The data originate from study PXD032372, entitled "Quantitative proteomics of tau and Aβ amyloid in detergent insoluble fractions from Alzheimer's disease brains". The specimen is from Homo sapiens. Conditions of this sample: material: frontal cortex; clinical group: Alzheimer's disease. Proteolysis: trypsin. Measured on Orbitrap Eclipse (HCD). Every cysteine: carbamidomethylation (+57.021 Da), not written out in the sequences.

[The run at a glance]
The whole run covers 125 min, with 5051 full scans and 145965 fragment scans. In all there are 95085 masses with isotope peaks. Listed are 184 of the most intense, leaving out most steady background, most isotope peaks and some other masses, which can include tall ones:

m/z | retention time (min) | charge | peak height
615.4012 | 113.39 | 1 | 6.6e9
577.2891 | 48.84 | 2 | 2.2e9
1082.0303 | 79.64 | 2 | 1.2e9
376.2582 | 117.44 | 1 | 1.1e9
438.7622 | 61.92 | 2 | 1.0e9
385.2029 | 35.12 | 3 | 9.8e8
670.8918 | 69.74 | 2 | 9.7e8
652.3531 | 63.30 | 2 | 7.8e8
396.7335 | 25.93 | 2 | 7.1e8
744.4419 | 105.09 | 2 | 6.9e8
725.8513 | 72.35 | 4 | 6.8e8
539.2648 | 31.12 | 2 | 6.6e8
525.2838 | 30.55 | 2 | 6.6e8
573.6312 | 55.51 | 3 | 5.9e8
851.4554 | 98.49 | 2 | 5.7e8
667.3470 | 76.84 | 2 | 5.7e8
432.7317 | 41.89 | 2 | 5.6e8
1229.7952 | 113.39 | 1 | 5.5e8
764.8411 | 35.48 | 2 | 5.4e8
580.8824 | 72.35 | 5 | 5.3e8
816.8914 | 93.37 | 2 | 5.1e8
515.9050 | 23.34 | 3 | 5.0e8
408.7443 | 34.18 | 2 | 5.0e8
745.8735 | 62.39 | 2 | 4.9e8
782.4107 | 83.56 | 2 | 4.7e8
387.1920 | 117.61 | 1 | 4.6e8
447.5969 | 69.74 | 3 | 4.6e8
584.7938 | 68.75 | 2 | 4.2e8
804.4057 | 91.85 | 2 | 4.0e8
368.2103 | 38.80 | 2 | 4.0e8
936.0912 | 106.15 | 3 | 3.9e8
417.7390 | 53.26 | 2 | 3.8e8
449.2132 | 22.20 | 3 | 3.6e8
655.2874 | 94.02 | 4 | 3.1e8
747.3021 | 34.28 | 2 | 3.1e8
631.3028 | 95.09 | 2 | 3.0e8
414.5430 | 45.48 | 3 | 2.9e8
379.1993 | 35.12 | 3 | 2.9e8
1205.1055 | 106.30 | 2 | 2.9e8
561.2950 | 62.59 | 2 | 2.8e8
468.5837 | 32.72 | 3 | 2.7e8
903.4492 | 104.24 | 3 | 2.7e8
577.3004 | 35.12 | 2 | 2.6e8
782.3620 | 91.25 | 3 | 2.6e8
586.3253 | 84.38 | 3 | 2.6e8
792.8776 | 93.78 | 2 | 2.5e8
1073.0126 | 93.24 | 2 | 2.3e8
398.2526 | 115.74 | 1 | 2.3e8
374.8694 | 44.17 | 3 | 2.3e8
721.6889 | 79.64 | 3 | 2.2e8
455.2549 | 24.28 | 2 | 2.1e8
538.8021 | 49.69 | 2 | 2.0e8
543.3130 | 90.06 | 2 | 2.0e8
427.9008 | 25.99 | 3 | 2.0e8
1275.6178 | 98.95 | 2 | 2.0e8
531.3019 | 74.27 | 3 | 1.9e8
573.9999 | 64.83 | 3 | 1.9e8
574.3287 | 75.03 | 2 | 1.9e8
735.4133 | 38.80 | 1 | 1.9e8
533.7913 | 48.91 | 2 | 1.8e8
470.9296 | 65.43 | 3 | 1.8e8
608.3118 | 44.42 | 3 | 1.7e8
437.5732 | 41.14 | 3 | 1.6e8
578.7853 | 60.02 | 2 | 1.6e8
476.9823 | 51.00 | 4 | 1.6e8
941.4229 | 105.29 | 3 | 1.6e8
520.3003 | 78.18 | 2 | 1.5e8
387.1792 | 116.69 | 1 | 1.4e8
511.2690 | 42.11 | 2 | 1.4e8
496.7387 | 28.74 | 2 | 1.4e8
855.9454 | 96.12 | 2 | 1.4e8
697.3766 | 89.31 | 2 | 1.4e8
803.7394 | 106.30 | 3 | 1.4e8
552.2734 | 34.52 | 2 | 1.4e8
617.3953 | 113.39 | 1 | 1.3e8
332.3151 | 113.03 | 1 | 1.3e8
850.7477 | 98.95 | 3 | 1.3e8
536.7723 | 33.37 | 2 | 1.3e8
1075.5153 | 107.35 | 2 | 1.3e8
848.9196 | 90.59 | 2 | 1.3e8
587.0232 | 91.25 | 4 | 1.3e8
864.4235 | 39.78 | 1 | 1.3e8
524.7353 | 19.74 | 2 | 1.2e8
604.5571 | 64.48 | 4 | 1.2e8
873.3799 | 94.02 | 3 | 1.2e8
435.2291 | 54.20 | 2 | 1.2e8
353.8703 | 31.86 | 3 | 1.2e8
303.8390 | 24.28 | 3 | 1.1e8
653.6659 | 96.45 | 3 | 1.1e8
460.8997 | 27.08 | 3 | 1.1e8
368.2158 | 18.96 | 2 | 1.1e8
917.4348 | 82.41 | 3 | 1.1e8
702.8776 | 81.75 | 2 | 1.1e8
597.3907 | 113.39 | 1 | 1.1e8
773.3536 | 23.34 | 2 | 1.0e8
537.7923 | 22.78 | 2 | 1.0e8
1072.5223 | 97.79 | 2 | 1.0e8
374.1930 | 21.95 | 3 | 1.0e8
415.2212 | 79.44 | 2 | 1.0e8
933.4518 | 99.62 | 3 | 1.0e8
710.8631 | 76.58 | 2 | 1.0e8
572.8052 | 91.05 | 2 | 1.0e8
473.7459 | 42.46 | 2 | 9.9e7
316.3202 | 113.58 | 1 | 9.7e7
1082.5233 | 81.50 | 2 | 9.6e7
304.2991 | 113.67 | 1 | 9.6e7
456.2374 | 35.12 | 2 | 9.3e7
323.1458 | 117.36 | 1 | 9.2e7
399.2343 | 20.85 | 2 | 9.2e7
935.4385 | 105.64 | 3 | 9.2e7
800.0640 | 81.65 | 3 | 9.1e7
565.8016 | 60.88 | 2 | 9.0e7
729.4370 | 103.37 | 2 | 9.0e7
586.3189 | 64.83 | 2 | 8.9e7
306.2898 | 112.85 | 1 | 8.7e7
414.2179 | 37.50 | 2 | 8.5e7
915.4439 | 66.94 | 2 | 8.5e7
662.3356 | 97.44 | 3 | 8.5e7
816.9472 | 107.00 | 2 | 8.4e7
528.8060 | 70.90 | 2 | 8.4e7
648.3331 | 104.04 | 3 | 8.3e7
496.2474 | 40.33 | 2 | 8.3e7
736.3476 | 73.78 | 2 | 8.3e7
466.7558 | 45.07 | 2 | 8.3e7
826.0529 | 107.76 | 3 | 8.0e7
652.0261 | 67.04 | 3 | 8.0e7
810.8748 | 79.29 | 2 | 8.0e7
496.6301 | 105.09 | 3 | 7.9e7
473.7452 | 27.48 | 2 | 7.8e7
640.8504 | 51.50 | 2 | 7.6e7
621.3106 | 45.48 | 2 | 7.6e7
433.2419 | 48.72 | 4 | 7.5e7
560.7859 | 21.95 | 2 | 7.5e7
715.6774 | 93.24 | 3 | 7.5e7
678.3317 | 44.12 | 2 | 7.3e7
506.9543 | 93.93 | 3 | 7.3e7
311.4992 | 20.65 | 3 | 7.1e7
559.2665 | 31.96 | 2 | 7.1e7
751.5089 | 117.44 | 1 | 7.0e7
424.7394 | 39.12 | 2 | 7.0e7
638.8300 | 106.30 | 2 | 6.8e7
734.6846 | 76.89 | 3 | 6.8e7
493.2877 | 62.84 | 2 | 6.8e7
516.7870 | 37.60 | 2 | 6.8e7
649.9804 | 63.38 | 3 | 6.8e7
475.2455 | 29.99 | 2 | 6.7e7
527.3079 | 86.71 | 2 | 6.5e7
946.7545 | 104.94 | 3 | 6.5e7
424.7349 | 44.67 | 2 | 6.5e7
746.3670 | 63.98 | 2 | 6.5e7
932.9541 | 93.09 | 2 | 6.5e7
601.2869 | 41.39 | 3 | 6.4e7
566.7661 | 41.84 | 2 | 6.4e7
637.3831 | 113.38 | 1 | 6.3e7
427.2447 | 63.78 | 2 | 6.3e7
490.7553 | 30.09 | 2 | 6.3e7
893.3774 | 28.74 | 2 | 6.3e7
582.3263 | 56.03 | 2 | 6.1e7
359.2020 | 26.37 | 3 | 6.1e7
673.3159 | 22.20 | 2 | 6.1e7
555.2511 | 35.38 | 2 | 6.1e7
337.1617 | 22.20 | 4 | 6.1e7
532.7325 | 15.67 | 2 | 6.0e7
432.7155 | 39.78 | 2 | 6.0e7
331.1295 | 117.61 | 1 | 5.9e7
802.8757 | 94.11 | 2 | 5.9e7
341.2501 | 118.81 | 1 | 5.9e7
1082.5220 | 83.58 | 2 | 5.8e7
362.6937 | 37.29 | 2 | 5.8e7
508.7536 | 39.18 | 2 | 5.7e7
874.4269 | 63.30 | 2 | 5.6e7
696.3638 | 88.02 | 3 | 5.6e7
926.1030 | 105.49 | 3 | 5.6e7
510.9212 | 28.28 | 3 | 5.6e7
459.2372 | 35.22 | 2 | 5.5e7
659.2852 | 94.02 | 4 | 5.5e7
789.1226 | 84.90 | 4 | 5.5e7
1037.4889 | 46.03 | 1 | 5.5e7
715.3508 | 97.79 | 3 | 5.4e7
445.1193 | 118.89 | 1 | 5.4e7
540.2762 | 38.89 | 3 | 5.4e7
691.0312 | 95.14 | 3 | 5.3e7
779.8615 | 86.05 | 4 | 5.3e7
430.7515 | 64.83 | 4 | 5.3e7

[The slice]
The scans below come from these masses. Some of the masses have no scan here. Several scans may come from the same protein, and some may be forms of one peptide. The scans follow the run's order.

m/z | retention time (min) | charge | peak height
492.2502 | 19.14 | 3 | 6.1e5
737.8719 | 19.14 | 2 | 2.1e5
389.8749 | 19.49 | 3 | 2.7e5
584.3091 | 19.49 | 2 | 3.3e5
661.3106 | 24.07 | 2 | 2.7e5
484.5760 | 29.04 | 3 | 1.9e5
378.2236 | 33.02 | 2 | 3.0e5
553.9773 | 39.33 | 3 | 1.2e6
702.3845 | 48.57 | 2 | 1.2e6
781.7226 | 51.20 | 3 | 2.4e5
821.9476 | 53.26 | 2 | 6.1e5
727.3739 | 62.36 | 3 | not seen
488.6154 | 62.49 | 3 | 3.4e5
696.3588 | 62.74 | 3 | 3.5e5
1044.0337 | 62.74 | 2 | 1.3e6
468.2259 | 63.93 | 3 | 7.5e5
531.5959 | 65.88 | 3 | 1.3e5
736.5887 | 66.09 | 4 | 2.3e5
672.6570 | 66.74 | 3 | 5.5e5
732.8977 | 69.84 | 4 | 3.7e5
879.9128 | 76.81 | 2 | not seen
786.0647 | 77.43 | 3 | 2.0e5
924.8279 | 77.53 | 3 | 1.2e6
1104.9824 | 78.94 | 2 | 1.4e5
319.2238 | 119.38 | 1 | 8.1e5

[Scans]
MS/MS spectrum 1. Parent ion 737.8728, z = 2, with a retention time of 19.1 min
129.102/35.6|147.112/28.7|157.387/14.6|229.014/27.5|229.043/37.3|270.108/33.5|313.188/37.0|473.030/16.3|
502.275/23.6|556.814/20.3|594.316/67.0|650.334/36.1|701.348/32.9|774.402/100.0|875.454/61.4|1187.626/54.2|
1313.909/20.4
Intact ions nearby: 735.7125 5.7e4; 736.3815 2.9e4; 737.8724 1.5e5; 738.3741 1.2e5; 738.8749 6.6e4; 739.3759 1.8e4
Proposed peptide: ASEPSKTPSSVQEK
Certainty: good
Interpreted peaks: 774.402 (y7), 594.316 (y11^2+), 875.454 (y8), 1187.626 (y11), 313.188 (int. PSK), 650.334 (y12-NH3^2+), 129.102 (y1-H2O), 270.108 (b3-H2O), 701.348 (b7), 147.112 (y1), 502.275 (y9^2+)

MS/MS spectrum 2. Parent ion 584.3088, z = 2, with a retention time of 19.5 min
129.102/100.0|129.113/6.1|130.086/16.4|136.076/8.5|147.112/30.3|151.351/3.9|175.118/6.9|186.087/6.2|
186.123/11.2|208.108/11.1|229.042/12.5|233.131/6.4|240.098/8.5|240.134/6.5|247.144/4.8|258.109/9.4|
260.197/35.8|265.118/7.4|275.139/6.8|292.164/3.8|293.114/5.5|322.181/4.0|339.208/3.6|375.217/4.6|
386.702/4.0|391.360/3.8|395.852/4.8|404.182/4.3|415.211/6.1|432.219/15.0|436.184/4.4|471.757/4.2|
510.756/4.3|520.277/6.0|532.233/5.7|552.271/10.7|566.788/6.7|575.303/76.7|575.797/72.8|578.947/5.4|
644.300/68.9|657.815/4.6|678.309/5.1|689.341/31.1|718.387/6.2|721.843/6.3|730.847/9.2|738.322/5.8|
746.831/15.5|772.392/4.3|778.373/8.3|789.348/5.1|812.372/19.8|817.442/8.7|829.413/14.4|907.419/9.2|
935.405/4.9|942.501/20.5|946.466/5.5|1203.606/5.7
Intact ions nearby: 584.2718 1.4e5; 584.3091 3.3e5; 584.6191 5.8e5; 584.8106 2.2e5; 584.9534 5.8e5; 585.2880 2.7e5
Proposed peptide: QPLGKPDQER
Certainty: firm
Interpreted peaks: 575.303 (p-H2O^2+), 575.797 (p-NH3^2+), 644.300 (y5), 942.501 (y8), 432.219 (y3), 829.413 (y7), 208.108 (b2-H2O), 175.118 (y1), 718.387 (b7-H2O), 415.211 (y7^2+), 129.113 (imm(R)), 520.277 (y9^2+), 772.392 (y6), 471.757 (y8^2+), 386.702 (y6^2+), 322.181 (b3-NH3), 339.208 (b3)
Further peaks fit a co-eluting peptide: KYEQEQEKGQEDLK (3+, m/z 584.62): 147.112 (y1), 260.197 (y2), 292.164 (b2), 678.309 (b5), 689.341 (y6), 817.442 (y7), 935.405 (b7)

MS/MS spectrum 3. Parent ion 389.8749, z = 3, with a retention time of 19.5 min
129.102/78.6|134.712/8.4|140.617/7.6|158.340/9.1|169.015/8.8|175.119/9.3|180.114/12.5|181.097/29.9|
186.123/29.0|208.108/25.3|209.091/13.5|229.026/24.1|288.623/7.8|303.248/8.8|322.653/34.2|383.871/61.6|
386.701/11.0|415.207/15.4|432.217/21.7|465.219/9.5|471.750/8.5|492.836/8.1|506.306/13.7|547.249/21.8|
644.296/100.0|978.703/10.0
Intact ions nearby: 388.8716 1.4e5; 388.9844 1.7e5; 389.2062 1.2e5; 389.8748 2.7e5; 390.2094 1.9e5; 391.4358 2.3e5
The same neutral mass as scan 2, in a different charge state and at about the same time. Recurring here: that scan's y1, y3, y5, y6^2+, y7^2+ and y8^2+.
Proposed peptide: QPLGKPDQER
Certainty: firm
Interpreted peaks: 644.296 (y5), 383.871 (p-H2O^3+), 322.653 (y5^2+), 186.123 (int. GK), 208.108 (b2-H2O), 547.249 (y4), 432.217 (y3), 415.207 (y7^2+), 506.306 (b5-H2O), 209.091 (b2-NH3), 386.701 (y6^2+), 175.119 (y1), 471.750 (y8^2+)

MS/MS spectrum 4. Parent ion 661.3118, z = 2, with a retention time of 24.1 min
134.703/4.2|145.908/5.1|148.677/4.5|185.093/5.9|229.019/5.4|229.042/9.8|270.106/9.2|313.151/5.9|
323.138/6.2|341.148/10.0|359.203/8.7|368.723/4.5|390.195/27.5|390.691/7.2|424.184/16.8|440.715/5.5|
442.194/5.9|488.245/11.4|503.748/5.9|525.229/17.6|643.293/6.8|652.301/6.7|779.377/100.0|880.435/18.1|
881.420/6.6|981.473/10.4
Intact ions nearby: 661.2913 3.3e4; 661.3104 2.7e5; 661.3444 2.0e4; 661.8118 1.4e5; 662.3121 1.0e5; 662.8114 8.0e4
Proposed peptide: [Gln->pyro-Glu]-QASATTPGHESPR
Certainty: firm
Interpreted peaks: 779.377 (y7), 390.195 (y7^2+), 880.435 (y8), 525.229 (b6-H2O), 424.184 (b5-H2O), 488.245 (y4), 981.473 (y9), 341.148 (b4), 270.106 (b3), 359.203 (y3), 652.301 (p-H2O^2+), 323.138 (b4-H2O), 442.194 (b5), 185.093 (int. SP), 313.151 (a4), 440.715 (y8^2+)

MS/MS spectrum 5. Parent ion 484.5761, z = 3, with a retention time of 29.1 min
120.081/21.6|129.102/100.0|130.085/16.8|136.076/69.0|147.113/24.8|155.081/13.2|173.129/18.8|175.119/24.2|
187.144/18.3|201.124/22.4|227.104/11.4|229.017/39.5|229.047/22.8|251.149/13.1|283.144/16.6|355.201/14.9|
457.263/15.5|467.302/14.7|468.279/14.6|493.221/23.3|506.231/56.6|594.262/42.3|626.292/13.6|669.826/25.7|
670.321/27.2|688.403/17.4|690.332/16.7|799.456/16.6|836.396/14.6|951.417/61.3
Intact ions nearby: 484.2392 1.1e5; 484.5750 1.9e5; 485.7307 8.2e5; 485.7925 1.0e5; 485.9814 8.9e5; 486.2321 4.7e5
Proposed peptide: LSTAKDELTCSAR
Certainty: firm
Interpreted peaks: 951.417 (y8), 594.262 (y5), 669.826 (y12^2+), 175.119 (y1), 493.221 (y4), 201.124 (b2), 173.129 (a2), 690.332 (y6-NH3), 355.201 (b4-H2O), 836.396 (y7), 626.292 (y11^2+)

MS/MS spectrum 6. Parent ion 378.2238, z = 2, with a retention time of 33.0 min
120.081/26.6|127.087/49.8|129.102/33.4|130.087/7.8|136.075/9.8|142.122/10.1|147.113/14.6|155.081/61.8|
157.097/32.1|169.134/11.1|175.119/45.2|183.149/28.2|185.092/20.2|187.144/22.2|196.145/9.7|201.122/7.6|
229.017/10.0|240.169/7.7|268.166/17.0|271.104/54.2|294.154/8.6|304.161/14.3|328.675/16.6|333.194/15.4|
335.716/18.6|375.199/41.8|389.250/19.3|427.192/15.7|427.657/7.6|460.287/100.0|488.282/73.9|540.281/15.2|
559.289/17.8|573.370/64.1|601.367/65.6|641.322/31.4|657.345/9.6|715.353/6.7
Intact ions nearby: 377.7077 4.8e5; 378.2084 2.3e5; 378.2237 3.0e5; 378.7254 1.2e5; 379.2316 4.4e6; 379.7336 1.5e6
Proposed peptide: GPLLAER
Certainty: firm
Interpreted peaks: 488.282 (y4), 601.367 (y5), 155.081 (b2), 127.087 (a2), 175.119 (y1), 375.199 (y3), 268.166 (b3), 304.161 (y2), 240.169 (a3)

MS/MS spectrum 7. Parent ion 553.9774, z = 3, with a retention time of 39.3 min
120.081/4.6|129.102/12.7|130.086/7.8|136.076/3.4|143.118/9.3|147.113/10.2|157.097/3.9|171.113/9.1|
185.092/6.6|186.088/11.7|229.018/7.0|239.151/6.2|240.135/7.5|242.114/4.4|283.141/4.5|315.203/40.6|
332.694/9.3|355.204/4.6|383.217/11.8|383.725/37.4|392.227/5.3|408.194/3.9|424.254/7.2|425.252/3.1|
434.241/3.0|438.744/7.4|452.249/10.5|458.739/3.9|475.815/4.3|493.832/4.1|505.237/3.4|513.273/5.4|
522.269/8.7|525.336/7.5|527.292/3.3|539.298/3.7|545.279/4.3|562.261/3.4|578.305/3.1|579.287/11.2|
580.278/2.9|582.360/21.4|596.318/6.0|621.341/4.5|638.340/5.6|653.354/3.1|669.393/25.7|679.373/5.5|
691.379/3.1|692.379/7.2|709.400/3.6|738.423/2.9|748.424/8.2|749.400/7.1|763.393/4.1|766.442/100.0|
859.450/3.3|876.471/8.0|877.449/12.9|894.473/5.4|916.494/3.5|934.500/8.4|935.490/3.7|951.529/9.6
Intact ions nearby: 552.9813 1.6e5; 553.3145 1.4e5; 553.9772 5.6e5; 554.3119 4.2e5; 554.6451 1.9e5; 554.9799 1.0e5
Proposed peptide: QKGPQGLGQPSGPLPAK
Certainty: firm
Interpreted peaks: 766.442 (y8), 315.203 (y3), 383.725 (y8^2+), 669.393 (y7), 582.360 (y6), 877.449 (b9-NH3), 129.102 (y1-H2O), 186.088 (int. QG), 579.287 (b6-NH3), 452.249 (int. PSGPL), 147.113 (y1), 951.529 (y10), 143.118 (int. GL-CO), 171.113 (int. GL), 522.269 (b5-NH3), 934.500 (y10-NH3), 748.424 (b8-H2O), 876.471 (b9-H2O), 130.086 (y1-NH3), 525.336 (y5), 240.135 (b2-NH3), 438.744 (b9-H2O^2+), 692.379 (b7-NH3), 749.400 (b8-NH3), 185.092 (int. PS), 239.151 (b2-H2O), 596.318 (b6), 894.473 (b9), 120.081 (b2-H2O^2+), 355.204 (b7^2+), 283.141 (int. GPQ), 242.114 (int. PSG), 157.097 (int. PS-CO), 539.298 (b5), 709.400 (b7), 578.305 (b6-H2O), 691.379 (b7-H2O)

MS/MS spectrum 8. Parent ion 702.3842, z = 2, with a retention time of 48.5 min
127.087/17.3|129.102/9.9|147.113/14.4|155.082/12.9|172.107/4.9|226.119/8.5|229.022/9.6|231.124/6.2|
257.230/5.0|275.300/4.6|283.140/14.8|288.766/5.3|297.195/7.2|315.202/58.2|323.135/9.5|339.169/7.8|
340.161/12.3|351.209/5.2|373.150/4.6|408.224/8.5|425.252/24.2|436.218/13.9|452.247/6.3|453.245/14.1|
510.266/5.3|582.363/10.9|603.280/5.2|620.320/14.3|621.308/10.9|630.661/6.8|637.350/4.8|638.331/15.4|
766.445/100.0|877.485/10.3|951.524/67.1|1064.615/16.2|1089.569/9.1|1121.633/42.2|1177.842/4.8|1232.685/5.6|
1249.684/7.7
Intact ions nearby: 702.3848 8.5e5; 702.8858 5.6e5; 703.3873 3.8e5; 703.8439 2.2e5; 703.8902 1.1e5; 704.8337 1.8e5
Compared with scan 7, this peptide measures about 256.16 Da lighter. The peaks in common include that scan's y1, y3, y6, y8 and y10. Shifted by that mass: scan 7's b5 to 283.140 (b3 here), b6 to 340.161 (b4 here), b7 to 453.245 (b5 here), b9 to 638.331 (b7 here).
Proposed peptide: GPQGLGQPSGPLPAK
Certainty: firm
Interpreted peaks: 766.445 (y8), 951.524 (y10), 315.202 (y3), 1121.633 (y12), 425.252 (a5), 127.087 (a2), 1064.615 (y11), 638.331 (b7), 283.140 (b3), 147.113 (y1), 620.320 (b7-H2O), 453.245 (b5), 436.218 (b5-NH3), 155.082 (b2), 340.161 (b4), 582.363 (y6), 621.308 (b7-NH3), 877.485 (y9-NH3), 129.102 (y1-H2O), 323.135 (b4-NH3), 1089.569 (b12), 226.119 (int. PQ), 339.169 (int. PSGP), 1249.684 (y13), 297.195 (y3-H2O), 452.247 (int. PSGPL), 510.266 (b6)

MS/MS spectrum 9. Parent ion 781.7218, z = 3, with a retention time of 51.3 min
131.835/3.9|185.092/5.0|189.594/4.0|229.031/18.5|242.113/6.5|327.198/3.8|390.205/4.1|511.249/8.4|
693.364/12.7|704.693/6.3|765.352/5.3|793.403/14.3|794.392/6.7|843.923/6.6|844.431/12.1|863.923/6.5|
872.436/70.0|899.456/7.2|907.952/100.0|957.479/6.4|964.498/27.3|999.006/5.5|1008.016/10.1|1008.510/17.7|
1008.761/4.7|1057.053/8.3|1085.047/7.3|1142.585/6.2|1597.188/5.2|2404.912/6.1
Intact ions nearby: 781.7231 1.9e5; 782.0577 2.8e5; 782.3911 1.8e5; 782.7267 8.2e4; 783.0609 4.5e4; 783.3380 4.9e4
Proposed peptide: SSGPSLAGTAESRPQTPLSEASGR
Certainty: good
Interpreted peaks: 907.952 (y18^2+), 872.436 (y17^2+), 964.498 (y19^2+), 1008.510 (y20^2+ isotope), 793.403 (y15^2+), 693.364 (y13^2+), 844.431 (y16^2+ isotope), 1008.016 (y20^2+), 511.249 (b6-H2O), 1085.047 (y22^2+), 899.456 (y9-H2O), 843.923 (y16^2+), 242.113 (int. SGP), 863.923 (y17-NH3^2+), 704.693 (y21^3+), 1142.585 (y11), 999.006 (y20-H2O^2+), 185.092 (int. PS), 390.205 (y4)

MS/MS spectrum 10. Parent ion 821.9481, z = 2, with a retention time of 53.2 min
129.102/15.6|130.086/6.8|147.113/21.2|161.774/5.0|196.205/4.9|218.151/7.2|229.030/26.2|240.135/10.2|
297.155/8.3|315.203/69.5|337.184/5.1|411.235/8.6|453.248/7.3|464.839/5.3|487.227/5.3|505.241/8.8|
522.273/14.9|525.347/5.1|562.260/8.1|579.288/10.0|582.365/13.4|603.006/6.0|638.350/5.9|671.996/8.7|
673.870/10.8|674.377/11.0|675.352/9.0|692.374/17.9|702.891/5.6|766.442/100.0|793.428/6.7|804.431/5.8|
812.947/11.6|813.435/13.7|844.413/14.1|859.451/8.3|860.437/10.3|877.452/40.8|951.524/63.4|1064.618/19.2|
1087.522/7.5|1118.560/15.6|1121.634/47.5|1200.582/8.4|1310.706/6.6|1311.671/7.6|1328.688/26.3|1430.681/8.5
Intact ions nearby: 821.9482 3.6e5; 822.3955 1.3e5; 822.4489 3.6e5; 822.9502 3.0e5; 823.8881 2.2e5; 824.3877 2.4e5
Against scan 7, this peptide measures about 17.03 Da lighter. The peaks in common include scan 7's y1, y3, y5, y6, y8 and y10. Moved by the same mass: that scan's b5 to 522.273, b6 to 579.288, b7 to 692.374, b9 to 877.452.
Proposed peptide: [Gln->pyro-Glu]-QKGPQGLGQPSGPLPAK
Certainty: firm
Interpreted peaks: 766.442 (y8), 315.203 (y3), 951.524 (y10), 1121.634 (y12), 877.452 (b9), 1328.688 (b14), 147.113 (y1), 1064.618 (y11), 692.374 (b7), 129.102 (y1-H2O), 1118.560 (b12), 522.273 (b5), 813.435 (p-NH3^2+), 582.365 (y6), 812.947 (p-H2O^2+), 674.377 (y14^2+ isotope), 673.870 (y14^2+), 860.437 (b9-NH3), 240.135 (b2), 579.288 (b6), 675.352 (b7-NH3), 505.241 (b5-NH3), 411.235 (int. KGPQ), 297.155 (b3), 859.451 (b9-H2O), 562.260 (b6-NH3), 1311.671 (b14-NH3), 453.248 (int. PQGLG), 218.151 (y2), 130.086 (y1-NH3), 1310.706 (b14-H2O), 525.347 (y5)

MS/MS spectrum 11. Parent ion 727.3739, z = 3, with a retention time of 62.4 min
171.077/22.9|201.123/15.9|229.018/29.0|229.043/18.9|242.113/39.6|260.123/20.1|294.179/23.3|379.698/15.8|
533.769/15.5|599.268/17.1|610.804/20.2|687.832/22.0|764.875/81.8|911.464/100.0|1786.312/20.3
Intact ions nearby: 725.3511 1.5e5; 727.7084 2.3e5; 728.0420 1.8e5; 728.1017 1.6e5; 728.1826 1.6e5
Proposed peptide: STAVPPVPGPGPGPGPGPGPGSTSR
Certainty: good
Interpreted peaks: 911.464 (y21^2+), 764.875 (y18^2+), 242.113 (b3-H2O), 294.179 (int. VPP), 171.077 (b2-H2O), 687.832 (y16^2+), 610.804 (y14^2+), 260.123 (b3), 379.698 (y8^2+), 533.769 (y12^2+)

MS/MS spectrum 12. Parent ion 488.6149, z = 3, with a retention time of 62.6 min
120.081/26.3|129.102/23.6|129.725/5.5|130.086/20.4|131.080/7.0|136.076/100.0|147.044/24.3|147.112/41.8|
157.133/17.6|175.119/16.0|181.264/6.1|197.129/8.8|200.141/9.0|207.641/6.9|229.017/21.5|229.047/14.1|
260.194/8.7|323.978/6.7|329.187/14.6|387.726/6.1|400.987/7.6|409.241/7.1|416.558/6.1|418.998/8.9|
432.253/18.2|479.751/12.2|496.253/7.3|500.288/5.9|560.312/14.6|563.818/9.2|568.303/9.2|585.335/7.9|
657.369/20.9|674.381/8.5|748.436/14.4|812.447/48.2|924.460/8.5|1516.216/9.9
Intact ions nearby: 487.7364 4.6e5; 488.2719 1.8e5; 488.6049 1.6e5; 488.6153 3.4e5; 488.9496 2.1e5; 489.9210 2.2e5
Proposed peptide: ALSIHVSVPQSGLR
Certainty: good
Interpreted peaks: 657.369 (y6), 432.253 (y4), 157.133 (a2), 175.119 (y1), 560.312 (y5), 329.187 (y6^2+)

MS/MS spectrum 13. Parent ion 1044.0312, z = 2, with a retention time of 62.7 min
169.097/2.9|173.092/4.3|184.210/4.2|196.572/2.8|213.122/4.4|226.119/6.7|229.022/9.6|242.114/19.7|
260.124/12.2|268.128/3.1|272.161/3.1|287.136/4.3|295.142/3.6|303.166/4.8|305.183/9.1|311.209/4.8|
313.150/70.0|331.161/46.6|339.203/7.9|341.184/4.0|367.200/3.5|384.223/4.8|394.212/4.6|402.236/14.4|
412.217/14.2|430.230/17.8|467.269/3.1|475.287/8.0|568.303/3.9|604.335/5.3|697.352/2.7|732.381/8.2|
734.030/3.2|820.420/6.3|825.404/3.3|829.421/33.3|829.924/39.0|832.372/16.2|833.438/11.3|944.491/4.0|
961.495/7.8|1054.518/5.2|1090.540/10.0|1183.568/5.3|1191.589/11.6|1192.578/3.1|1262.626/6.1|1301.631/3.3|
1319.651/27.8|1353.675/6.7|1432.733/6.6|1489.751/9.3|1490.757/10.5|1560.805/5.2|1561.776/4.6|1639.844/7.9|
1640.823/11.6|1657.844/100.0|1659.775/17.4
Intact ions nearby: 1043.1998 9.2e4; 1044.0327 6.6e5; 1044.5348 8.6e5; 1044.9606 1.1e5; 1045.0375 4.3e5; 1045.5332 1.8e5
Proposed peptide: SATAVPAGLGATEQTQEGLTGK
Certainty: firm
Interpreted peaks: 1657.844 (y17), 313.150 (b4-H2O), 331.161 (b4), 829.924 (y17^2+ isotope), 829.421 (y17^2+), 1319.651 (y13), 242.114 (b3-H2O), 430.230 (b5), 402.236 (a5), 412.217 (b5-H2O), 260.124 (b3), 1191.589 (y11), 1640.823 (y17-NH3), 833.438 (y8), 1490.757 (y15 isotope), 1090.540 (y10), 1489.751 (y15), 305.183 (y3), 732.381 (y7), 475.287 (y5), 1639.844 (y17-H2O), 339.203 (int. AVPA), 961.495 (y9), 226.119 (int. PAG), 1432.733 (y14), 820.420 (y17-H2O^2+), 1262.626 (y12), 604.335 (y6), 1560.805 (y16), 303.166 (a4), 173.092 (int. AT), 1301.631 (y13-H2O), 272.161 (int. TAV), 169.097 (int. PA)

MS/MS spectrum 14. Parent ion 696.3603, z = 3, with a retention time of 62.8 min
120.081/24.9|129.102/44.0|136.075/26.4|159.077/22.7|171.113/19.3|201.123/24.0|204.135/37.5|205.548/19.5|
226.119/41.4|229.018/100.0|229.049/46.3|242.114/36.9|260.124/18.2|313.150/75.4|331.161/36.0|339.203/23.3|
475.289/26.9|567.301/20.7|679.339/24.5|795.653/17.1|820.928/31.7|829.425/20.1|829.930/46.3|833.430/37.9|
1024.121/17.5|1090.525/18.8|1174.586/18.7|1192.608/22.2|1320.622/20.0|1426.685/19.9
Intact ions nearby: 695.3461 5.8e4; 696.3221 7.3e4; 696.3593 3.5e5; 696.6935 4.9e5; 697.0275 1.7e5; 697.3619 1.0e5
Same neutral mass as scan 13, in a different charge state and at about the same time. Recurring here: that scan's b3, b4, y5, y8, y10 and y17^2+.
Proposed peptide: SATAVPAGLGATEQTQEGLTGK
Certainty: good
Interpreted peaks: 313.150 (b4-H2O), 129.102 (y1-H2O), 226.119 (int. PAG), 833.430 (y8), 204.135 (y2), 242.114 (b3-H2O), 331.161 (b4), 475.289 (y5), 201.123 (y4-NH3^2+), 339.203 (int. AVPA), 159.077 (b2), 829.425 (y17^2+), 1090.525 (y10), 260.124 (b3)

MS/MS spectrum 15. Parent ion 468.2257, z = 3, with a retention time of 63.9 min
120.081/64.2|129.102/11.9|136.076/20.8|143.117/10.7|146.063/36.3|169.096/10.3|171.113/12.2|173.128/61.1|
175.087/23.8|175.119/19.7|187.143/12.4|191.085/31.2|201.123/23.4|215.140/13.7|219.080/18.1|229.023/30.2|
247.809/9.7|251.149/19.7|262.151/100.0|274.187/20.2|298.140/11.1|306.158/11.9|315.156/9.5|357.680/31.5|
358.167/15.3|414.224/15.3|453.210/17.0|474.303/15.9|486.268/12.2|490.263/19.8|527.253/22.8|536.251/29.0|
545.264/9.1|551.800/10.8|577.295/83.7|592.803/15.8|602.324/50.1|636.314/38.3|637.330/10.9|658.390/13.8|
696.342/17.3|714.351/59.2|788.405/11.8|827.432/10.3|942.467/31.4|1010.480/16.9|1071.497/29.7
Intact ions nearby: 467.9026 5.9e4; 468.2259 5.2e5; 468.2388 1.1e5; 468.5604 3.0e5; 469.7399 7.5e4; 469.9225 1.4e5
Proposed peptide: MSLEDLHSLDSR
Certainty: firm
Interpreted peaks: 262.151 (y2), 577.295 (y5), 173.128 (int. SL-CO), 714.351 (y6), 636.314 (y11^2+), 357.680 (y6^2+), 942.467 (y8), 191.085 (a2), 1071.497 (y9), 536.251 (y9^2+), 201.123 (int. SL), 527.253 (y9-H2O^2+), 490.263 (y4), 175.119 (y1), 251.149 (int. LH), 219.080 (b2), 696.342 (y6-H2O), 453.210 (int. DLHS), 592.803 (y10^2+), 414.224 (y7^2+), 827.432 (y7)

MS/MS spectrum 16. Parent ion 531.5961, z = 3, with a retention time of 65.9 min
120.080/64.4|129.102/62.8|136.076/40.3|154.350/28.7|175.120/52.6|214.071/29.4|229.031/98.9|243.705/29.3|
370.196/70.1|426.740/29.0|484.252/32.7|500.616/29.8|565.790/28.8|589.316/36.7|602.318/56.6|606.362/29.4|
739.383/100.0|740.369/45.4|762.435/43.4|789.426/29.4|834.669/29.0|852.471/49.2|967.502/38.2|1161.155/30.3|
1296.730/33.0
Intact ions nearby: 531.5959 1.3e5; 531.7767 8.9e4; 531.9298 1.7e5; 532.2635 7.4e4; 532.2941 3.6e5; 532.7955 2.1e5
Proposed peptide: LSDFYDIHQEIGR
Certainty: firm
Interpreted peaks: 739.383 (y6), 370.196 (y6^2+), 120.080 (imm(F)), 602.318 (y5), 175.120 (y1), 852.471 (y7), 136.076 (imm(Y)), 967.502 (y8), 484.252 (y8^2+), 426.740 (y7^2+), 565.790 (y9^2+)

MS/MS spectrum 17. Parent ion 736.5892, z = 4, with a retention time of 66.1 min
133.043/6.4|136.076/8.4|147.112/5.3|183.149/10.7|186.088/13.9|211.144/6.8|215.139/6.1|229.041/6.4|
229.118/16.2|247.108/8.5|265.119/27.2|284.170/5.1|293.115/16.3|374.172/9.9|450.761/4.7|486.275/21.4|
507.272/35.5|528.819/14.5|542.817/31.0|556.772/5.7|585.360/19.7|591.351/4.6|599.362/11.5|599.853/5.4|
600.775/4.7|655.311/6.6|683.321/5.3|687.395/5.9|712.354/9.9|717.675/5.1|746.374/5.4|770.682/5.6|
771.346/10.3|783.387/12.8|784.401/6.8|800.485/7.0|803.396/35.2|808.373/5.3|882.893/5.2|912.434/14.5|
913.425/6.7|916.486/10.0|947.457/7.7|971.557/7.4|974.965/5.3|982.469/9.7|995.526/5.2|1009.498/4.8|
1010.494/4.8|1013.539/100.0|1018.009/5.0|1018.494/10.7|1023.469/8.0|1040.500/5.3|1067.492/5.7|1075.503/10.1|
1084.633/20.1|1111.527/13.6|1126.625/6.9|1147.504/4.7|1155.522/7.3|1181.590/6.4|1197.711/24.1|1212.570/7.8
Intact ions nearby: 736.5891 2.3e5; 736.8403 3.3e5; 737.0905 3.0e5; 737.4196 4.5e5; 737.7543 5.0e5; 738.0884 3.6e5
Proposed peptide: EYVELCDAAGRPDQEVAQEAWQNHK
Certainty: firm
Interpreted peaks: 265.119 (a2), 293.115 (b2), 912.434 (y7), 1111.527 (y9), 783.387 (y6), 1075.503 (y19^2+), 712.354 (y5), 374.172 (b3-H2O), 982.469 (y17^2+), 136.076 (imm(Y)), 1023.469 (y8-NH3), 1155.522 (y20^2+), 655.311 (y17^3+), 133.043 (imm(C(cam))), 770.682 (y20^3+), 1040.500 (y8), 808.373 (y21^3+), 147.112 (y1), 284.170 (y2), 1018.009 (y18^2+)

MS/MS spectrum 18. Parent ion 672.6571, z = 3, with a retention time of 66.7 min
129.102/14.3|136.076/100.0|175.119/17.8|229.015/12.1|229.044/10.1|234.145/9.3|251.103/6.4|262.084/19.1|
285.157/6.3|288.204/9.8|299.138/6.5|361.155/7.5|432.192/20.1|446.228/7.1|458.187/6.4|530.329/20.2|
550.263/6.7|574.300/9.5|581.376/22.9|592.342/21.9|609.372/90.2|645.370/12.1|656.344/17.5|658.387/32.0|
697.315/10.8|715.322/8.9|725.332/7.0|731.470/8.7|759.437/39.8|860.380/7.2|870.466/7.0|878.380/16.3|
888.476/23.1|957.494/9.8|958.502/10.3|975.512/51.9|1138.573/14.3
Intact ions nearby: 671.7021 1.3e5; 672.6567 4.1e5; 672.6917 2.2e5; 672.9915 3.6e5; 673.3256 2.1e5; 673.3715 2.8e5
Proposed peptide: EKNDVEYYSETQELLR
Certainty: firm
Interpreted peaks: 136.076 (imm(Y)), 975.512 (y8), 759.437 (y6), 658.387 (y5), 888.476 (y7), 530.329 (y4), 175.119 (y1), 878.380 (b7), 1138.573 (y9), 697.315 (b6-H2O), 958.502 (y8-H2O isotope), 957.494 (y8-H2O), 288.204 (y2), 715.322 (b6), 860.380 (b7-H2O), 870.466 (y7-H2O), 458.187 (int. NDVE), 251.103 (int. YS)

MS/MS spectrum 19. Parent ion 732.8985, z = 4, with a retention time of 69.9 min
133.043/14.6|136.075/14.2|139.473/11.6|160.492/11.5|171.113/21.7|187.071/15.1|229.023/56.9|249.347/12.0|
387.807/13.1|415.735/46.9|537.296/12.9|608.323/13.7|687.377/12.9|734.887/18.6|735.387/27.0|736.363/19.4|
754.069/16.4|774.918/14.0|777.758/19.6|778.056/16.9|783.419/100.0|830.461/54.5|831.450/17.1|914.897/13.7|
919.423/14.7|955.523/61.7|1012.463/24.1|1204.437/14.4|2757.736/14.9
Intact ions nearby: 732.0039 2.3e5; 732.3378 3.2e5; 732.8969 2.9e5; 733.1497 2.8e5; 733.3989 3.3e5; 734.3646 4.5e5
Proposed peptide: RLLEGSLGEPTPLPPPTSQQPPVGAPHR
Certainty: tentative
Interpreted peaks: 783.419 (y15^2+), 955.523 (b9), 830.461 (y8), 415.735 (y8^2+), 735.387 (y14^2+ isotope), 171.113 (int. LG), 734.887 (y14^2+), 831.450 (y16-NH3^2+), 187.071 (int. EG), 537.296 (y5)

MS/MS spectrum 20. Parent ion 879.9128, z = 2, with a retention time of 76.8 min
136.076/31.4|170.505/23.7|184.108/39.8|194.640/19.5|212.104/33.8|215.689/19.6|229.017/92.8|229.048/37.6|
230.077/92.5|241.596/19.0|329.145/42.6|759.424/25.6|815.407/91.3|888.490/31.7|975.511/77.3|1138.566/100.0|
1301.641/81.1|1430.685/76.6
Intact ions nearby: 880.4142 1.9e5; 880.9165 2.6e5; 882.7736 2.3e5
Compared with scan 18, the neutral mass is about 257.14 Da lighter. Recurring here: that scan's y6, y7, y8 and y9.
Proposed peptide: NDVEYYSETQELLR
Certainty: firm
Interpreted peaks: 1138.566 (y9), 230.077 (b2), 1301.641 (y10), 975.511 (y8), 1430.685 (y11), 329.145 (b3), 888.490 (y7), 136.076 (imm(Y)), 759.424 (y6)

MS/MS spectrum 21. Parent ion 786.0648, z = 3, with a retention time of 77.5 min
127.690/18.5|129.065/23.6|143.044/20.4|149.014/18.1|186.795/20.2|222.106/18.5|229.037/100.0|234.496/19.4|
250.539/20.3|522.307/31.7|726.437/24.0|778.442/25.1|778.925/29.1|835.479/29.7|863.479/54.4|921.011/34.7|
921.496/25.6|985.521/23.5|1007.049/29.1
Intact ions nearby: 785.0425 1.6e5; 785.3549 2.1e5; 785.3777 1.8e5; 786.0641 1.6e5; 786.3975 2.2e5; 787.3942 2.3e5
Proposed peptide: GAEEEDGIYRPSPAGTPLELVR
Certainty: good
Interpreted peaks: 863.479 (y16^2+), 921.011 (y17^2+), 778.442 (y14^2+), 726.437 (y6), 129.065 (b2), 985.521 (y18^2+)

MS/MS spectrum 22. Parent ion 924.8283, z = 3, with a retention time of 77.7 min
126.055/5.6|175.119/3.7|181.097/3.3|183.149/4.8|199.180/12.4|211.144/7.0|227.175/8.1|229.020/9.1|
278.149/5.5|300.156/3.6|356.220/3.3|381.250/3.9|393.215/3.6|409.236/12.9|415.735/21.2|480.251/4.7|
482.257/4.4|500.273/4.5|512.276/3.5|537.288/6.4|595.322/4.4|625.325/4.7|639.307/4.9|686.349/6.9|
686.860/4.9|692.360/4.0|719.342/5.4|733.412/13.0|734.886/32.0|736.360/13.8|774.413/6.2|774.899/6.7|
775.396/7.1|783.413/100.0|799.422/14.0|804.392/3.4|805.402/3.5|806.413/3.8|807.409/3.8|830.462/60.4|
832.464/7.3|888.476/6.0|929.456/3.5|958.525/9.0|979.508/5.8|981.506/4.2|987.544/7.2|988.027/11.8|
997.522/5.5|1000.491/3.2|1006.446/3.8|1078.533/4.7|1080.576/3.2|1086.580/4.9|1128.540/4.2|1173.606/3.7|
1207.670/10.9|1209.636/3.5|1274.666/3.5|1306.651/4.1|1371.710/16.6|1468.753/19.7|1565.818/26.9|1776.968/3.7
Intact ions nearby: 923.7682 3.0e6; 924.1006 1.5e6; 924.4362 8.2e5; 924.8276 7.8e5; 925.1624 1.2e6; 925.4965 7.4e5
Proposed peptide: LLEGSLGEPTPLPPPTSQQPPVGAPHR
Certainty: firm
Interpreted peaks: 783.413 (y15^2+), 830.462 (y8), 734.886 (y14^2+), 1565.818 (y15), 415.735 (y8^2+), 1468.753 (y14), 1371.710 (y13), 799.422 (b8), 733.412 (y7), 409.236 (y3), 199.180 (a2), 1207.670 (b12), 958.525 (y9), 227.175 (b2), 987.544 (y19^2+), 775.396 (y15-NH3^2+ isotope), 211.144 (int. PL), 686.349 (y13^2+), 774.899 (y15-NH3^2+), 537.288 (y5), 774.413 (y15-H2O^2+), 888.476 (y17^2+), 979.508 (b10-H2O), 997.522 (b10), 1086.580 (y10), 639.307 (int. PPTSQQ), 183.149 (int. PL-CO), 500.273 (b5), 482.257 (b5-H2O), 1173.606 (y11), 175.119 (y1), 300.156 (int. LEG), 393.215 (int. PPPT), 1274.666 (y12), 356.220 (b3), 1080.576 (y21^2+)

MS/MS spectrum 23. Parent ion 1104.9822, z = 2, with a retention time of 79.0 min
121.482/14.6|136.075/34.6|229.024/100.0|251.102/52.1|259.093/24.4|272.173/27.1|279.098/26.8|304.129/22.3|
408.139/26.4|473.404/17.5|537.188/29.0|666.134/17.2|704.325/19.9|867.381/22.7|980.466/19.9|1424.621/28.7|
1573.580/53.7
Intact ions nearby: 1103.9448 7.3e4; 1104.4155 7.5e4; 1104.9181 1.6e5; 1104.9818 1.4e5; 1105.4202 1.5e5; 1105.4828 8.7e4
Proposed peptide: GTYFSTQDDVDLYTDSEPR
Certainty: good
Interpreted peaks: 136.075 (imm(Y)), 1424.621 (y12), 272.173 (y2), 867.381 (y7), 304.129 (b3-H2O), 704.325 (y6), 980.466 (y8)

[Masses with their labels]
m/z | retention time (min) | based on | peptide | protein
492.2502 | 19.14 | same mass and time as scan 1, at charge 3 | ASEPSKTPSSVQEK | BSN
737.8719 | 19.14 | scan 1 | ASEPSKTPSSVQEK | BSN
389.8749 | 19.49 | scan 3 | QPLGKPDQER | BSN
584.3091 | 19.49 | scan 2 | QPLGKPDQER | BSN
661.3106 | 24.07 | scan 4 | [Gln->pyro-Glu]-QASATTPGHESPR | BSN
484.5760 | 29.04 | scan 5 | LSTAKDELTCSAR | SPEG
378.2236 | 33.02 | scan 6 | GPLLAER | CYLD (or a close relative)
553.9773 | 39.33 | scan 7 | QKGPQGLGQPSGPLPAK | BSN
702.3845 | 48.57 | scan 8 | GPQGLGQPSGPLPAK | BSN
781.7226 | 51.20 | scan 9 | SSGPSLAGTAESRPQTPLSEASGR | SPEG
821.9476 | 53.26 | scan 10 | [Gln->pyro-Glu]-QKGPQGLGQPSGPLPAK | BSN
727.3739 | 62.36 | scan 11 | STAVPPVPGPGPGPGPGPGPGSTSR | BSN
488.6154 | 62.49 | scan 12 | ALSIHVSVPQSGLR | SPEG
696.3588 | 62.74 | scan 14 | SATAVPAGLGATEQTQEGLTGK | BSN
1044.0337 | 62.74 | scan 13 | SATAVPAGLGATEQTQEGLTGK | BSN
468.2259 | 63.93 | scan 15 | MSLEDLHSLDSR | CYLD
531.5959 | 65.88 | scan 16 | LSDFYDIHQEIGR | SPEG
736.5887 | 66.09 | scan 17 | EYVELCDAAGRPDQEVAQEAWQNHK | USP11
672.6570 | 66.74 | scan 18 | EKNDVEYYSETQELLR | CYLD
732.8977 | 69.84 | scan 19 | RLLEGSLGEPTPLPPPTSQQPPVGAPHR (uncertain) | BSN, if the peptide is right
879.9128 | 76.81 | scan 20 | NDVEYYSETQELLR | CYLD
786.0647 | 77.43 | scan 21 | GAEEEDGIYRPSPAGTPLELVR | SPEG
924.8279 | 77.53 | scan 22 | LLEGSLGEPTPLPPPTSQQPPVGAPHR | BSN
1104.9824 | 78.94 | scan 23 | GTYFSTQDDVDLYTDSEPR | SPATA2
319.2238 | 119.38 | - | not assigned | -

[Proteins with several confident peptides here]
- Scans 1, 2, 3, 4, 7, 8, 10, 11, 13, 14 and 22: 8 peptides of Protein bassoon (BSN, Q9UPA5). These scans cover residues 54-78, 98-110, 256-265, 328-349, 520-546, 555-571 and 595-608 of its 3926 residues. Scan 19 may belong here too.
- Scans 5, 9, 12, 16 and 21: 5 peptides of Striated muscle preferentially expressed protein kinase (SPEG, Q15772). These scans cover residues 267-280, 360-383, 1043-1055, 1597-1609 and 2365-2386 of its 3267 residues.
- Scans 6, 15, 18 and 20: 4 peptides of Ubiquitin carboxyl-terminal hydrolase CYLD (CYLD, Q9NQC7). These scans cover residues 150-156, 626-641 and 918-929 of its 956 residues. 1 of the peptides could also come from a close relative.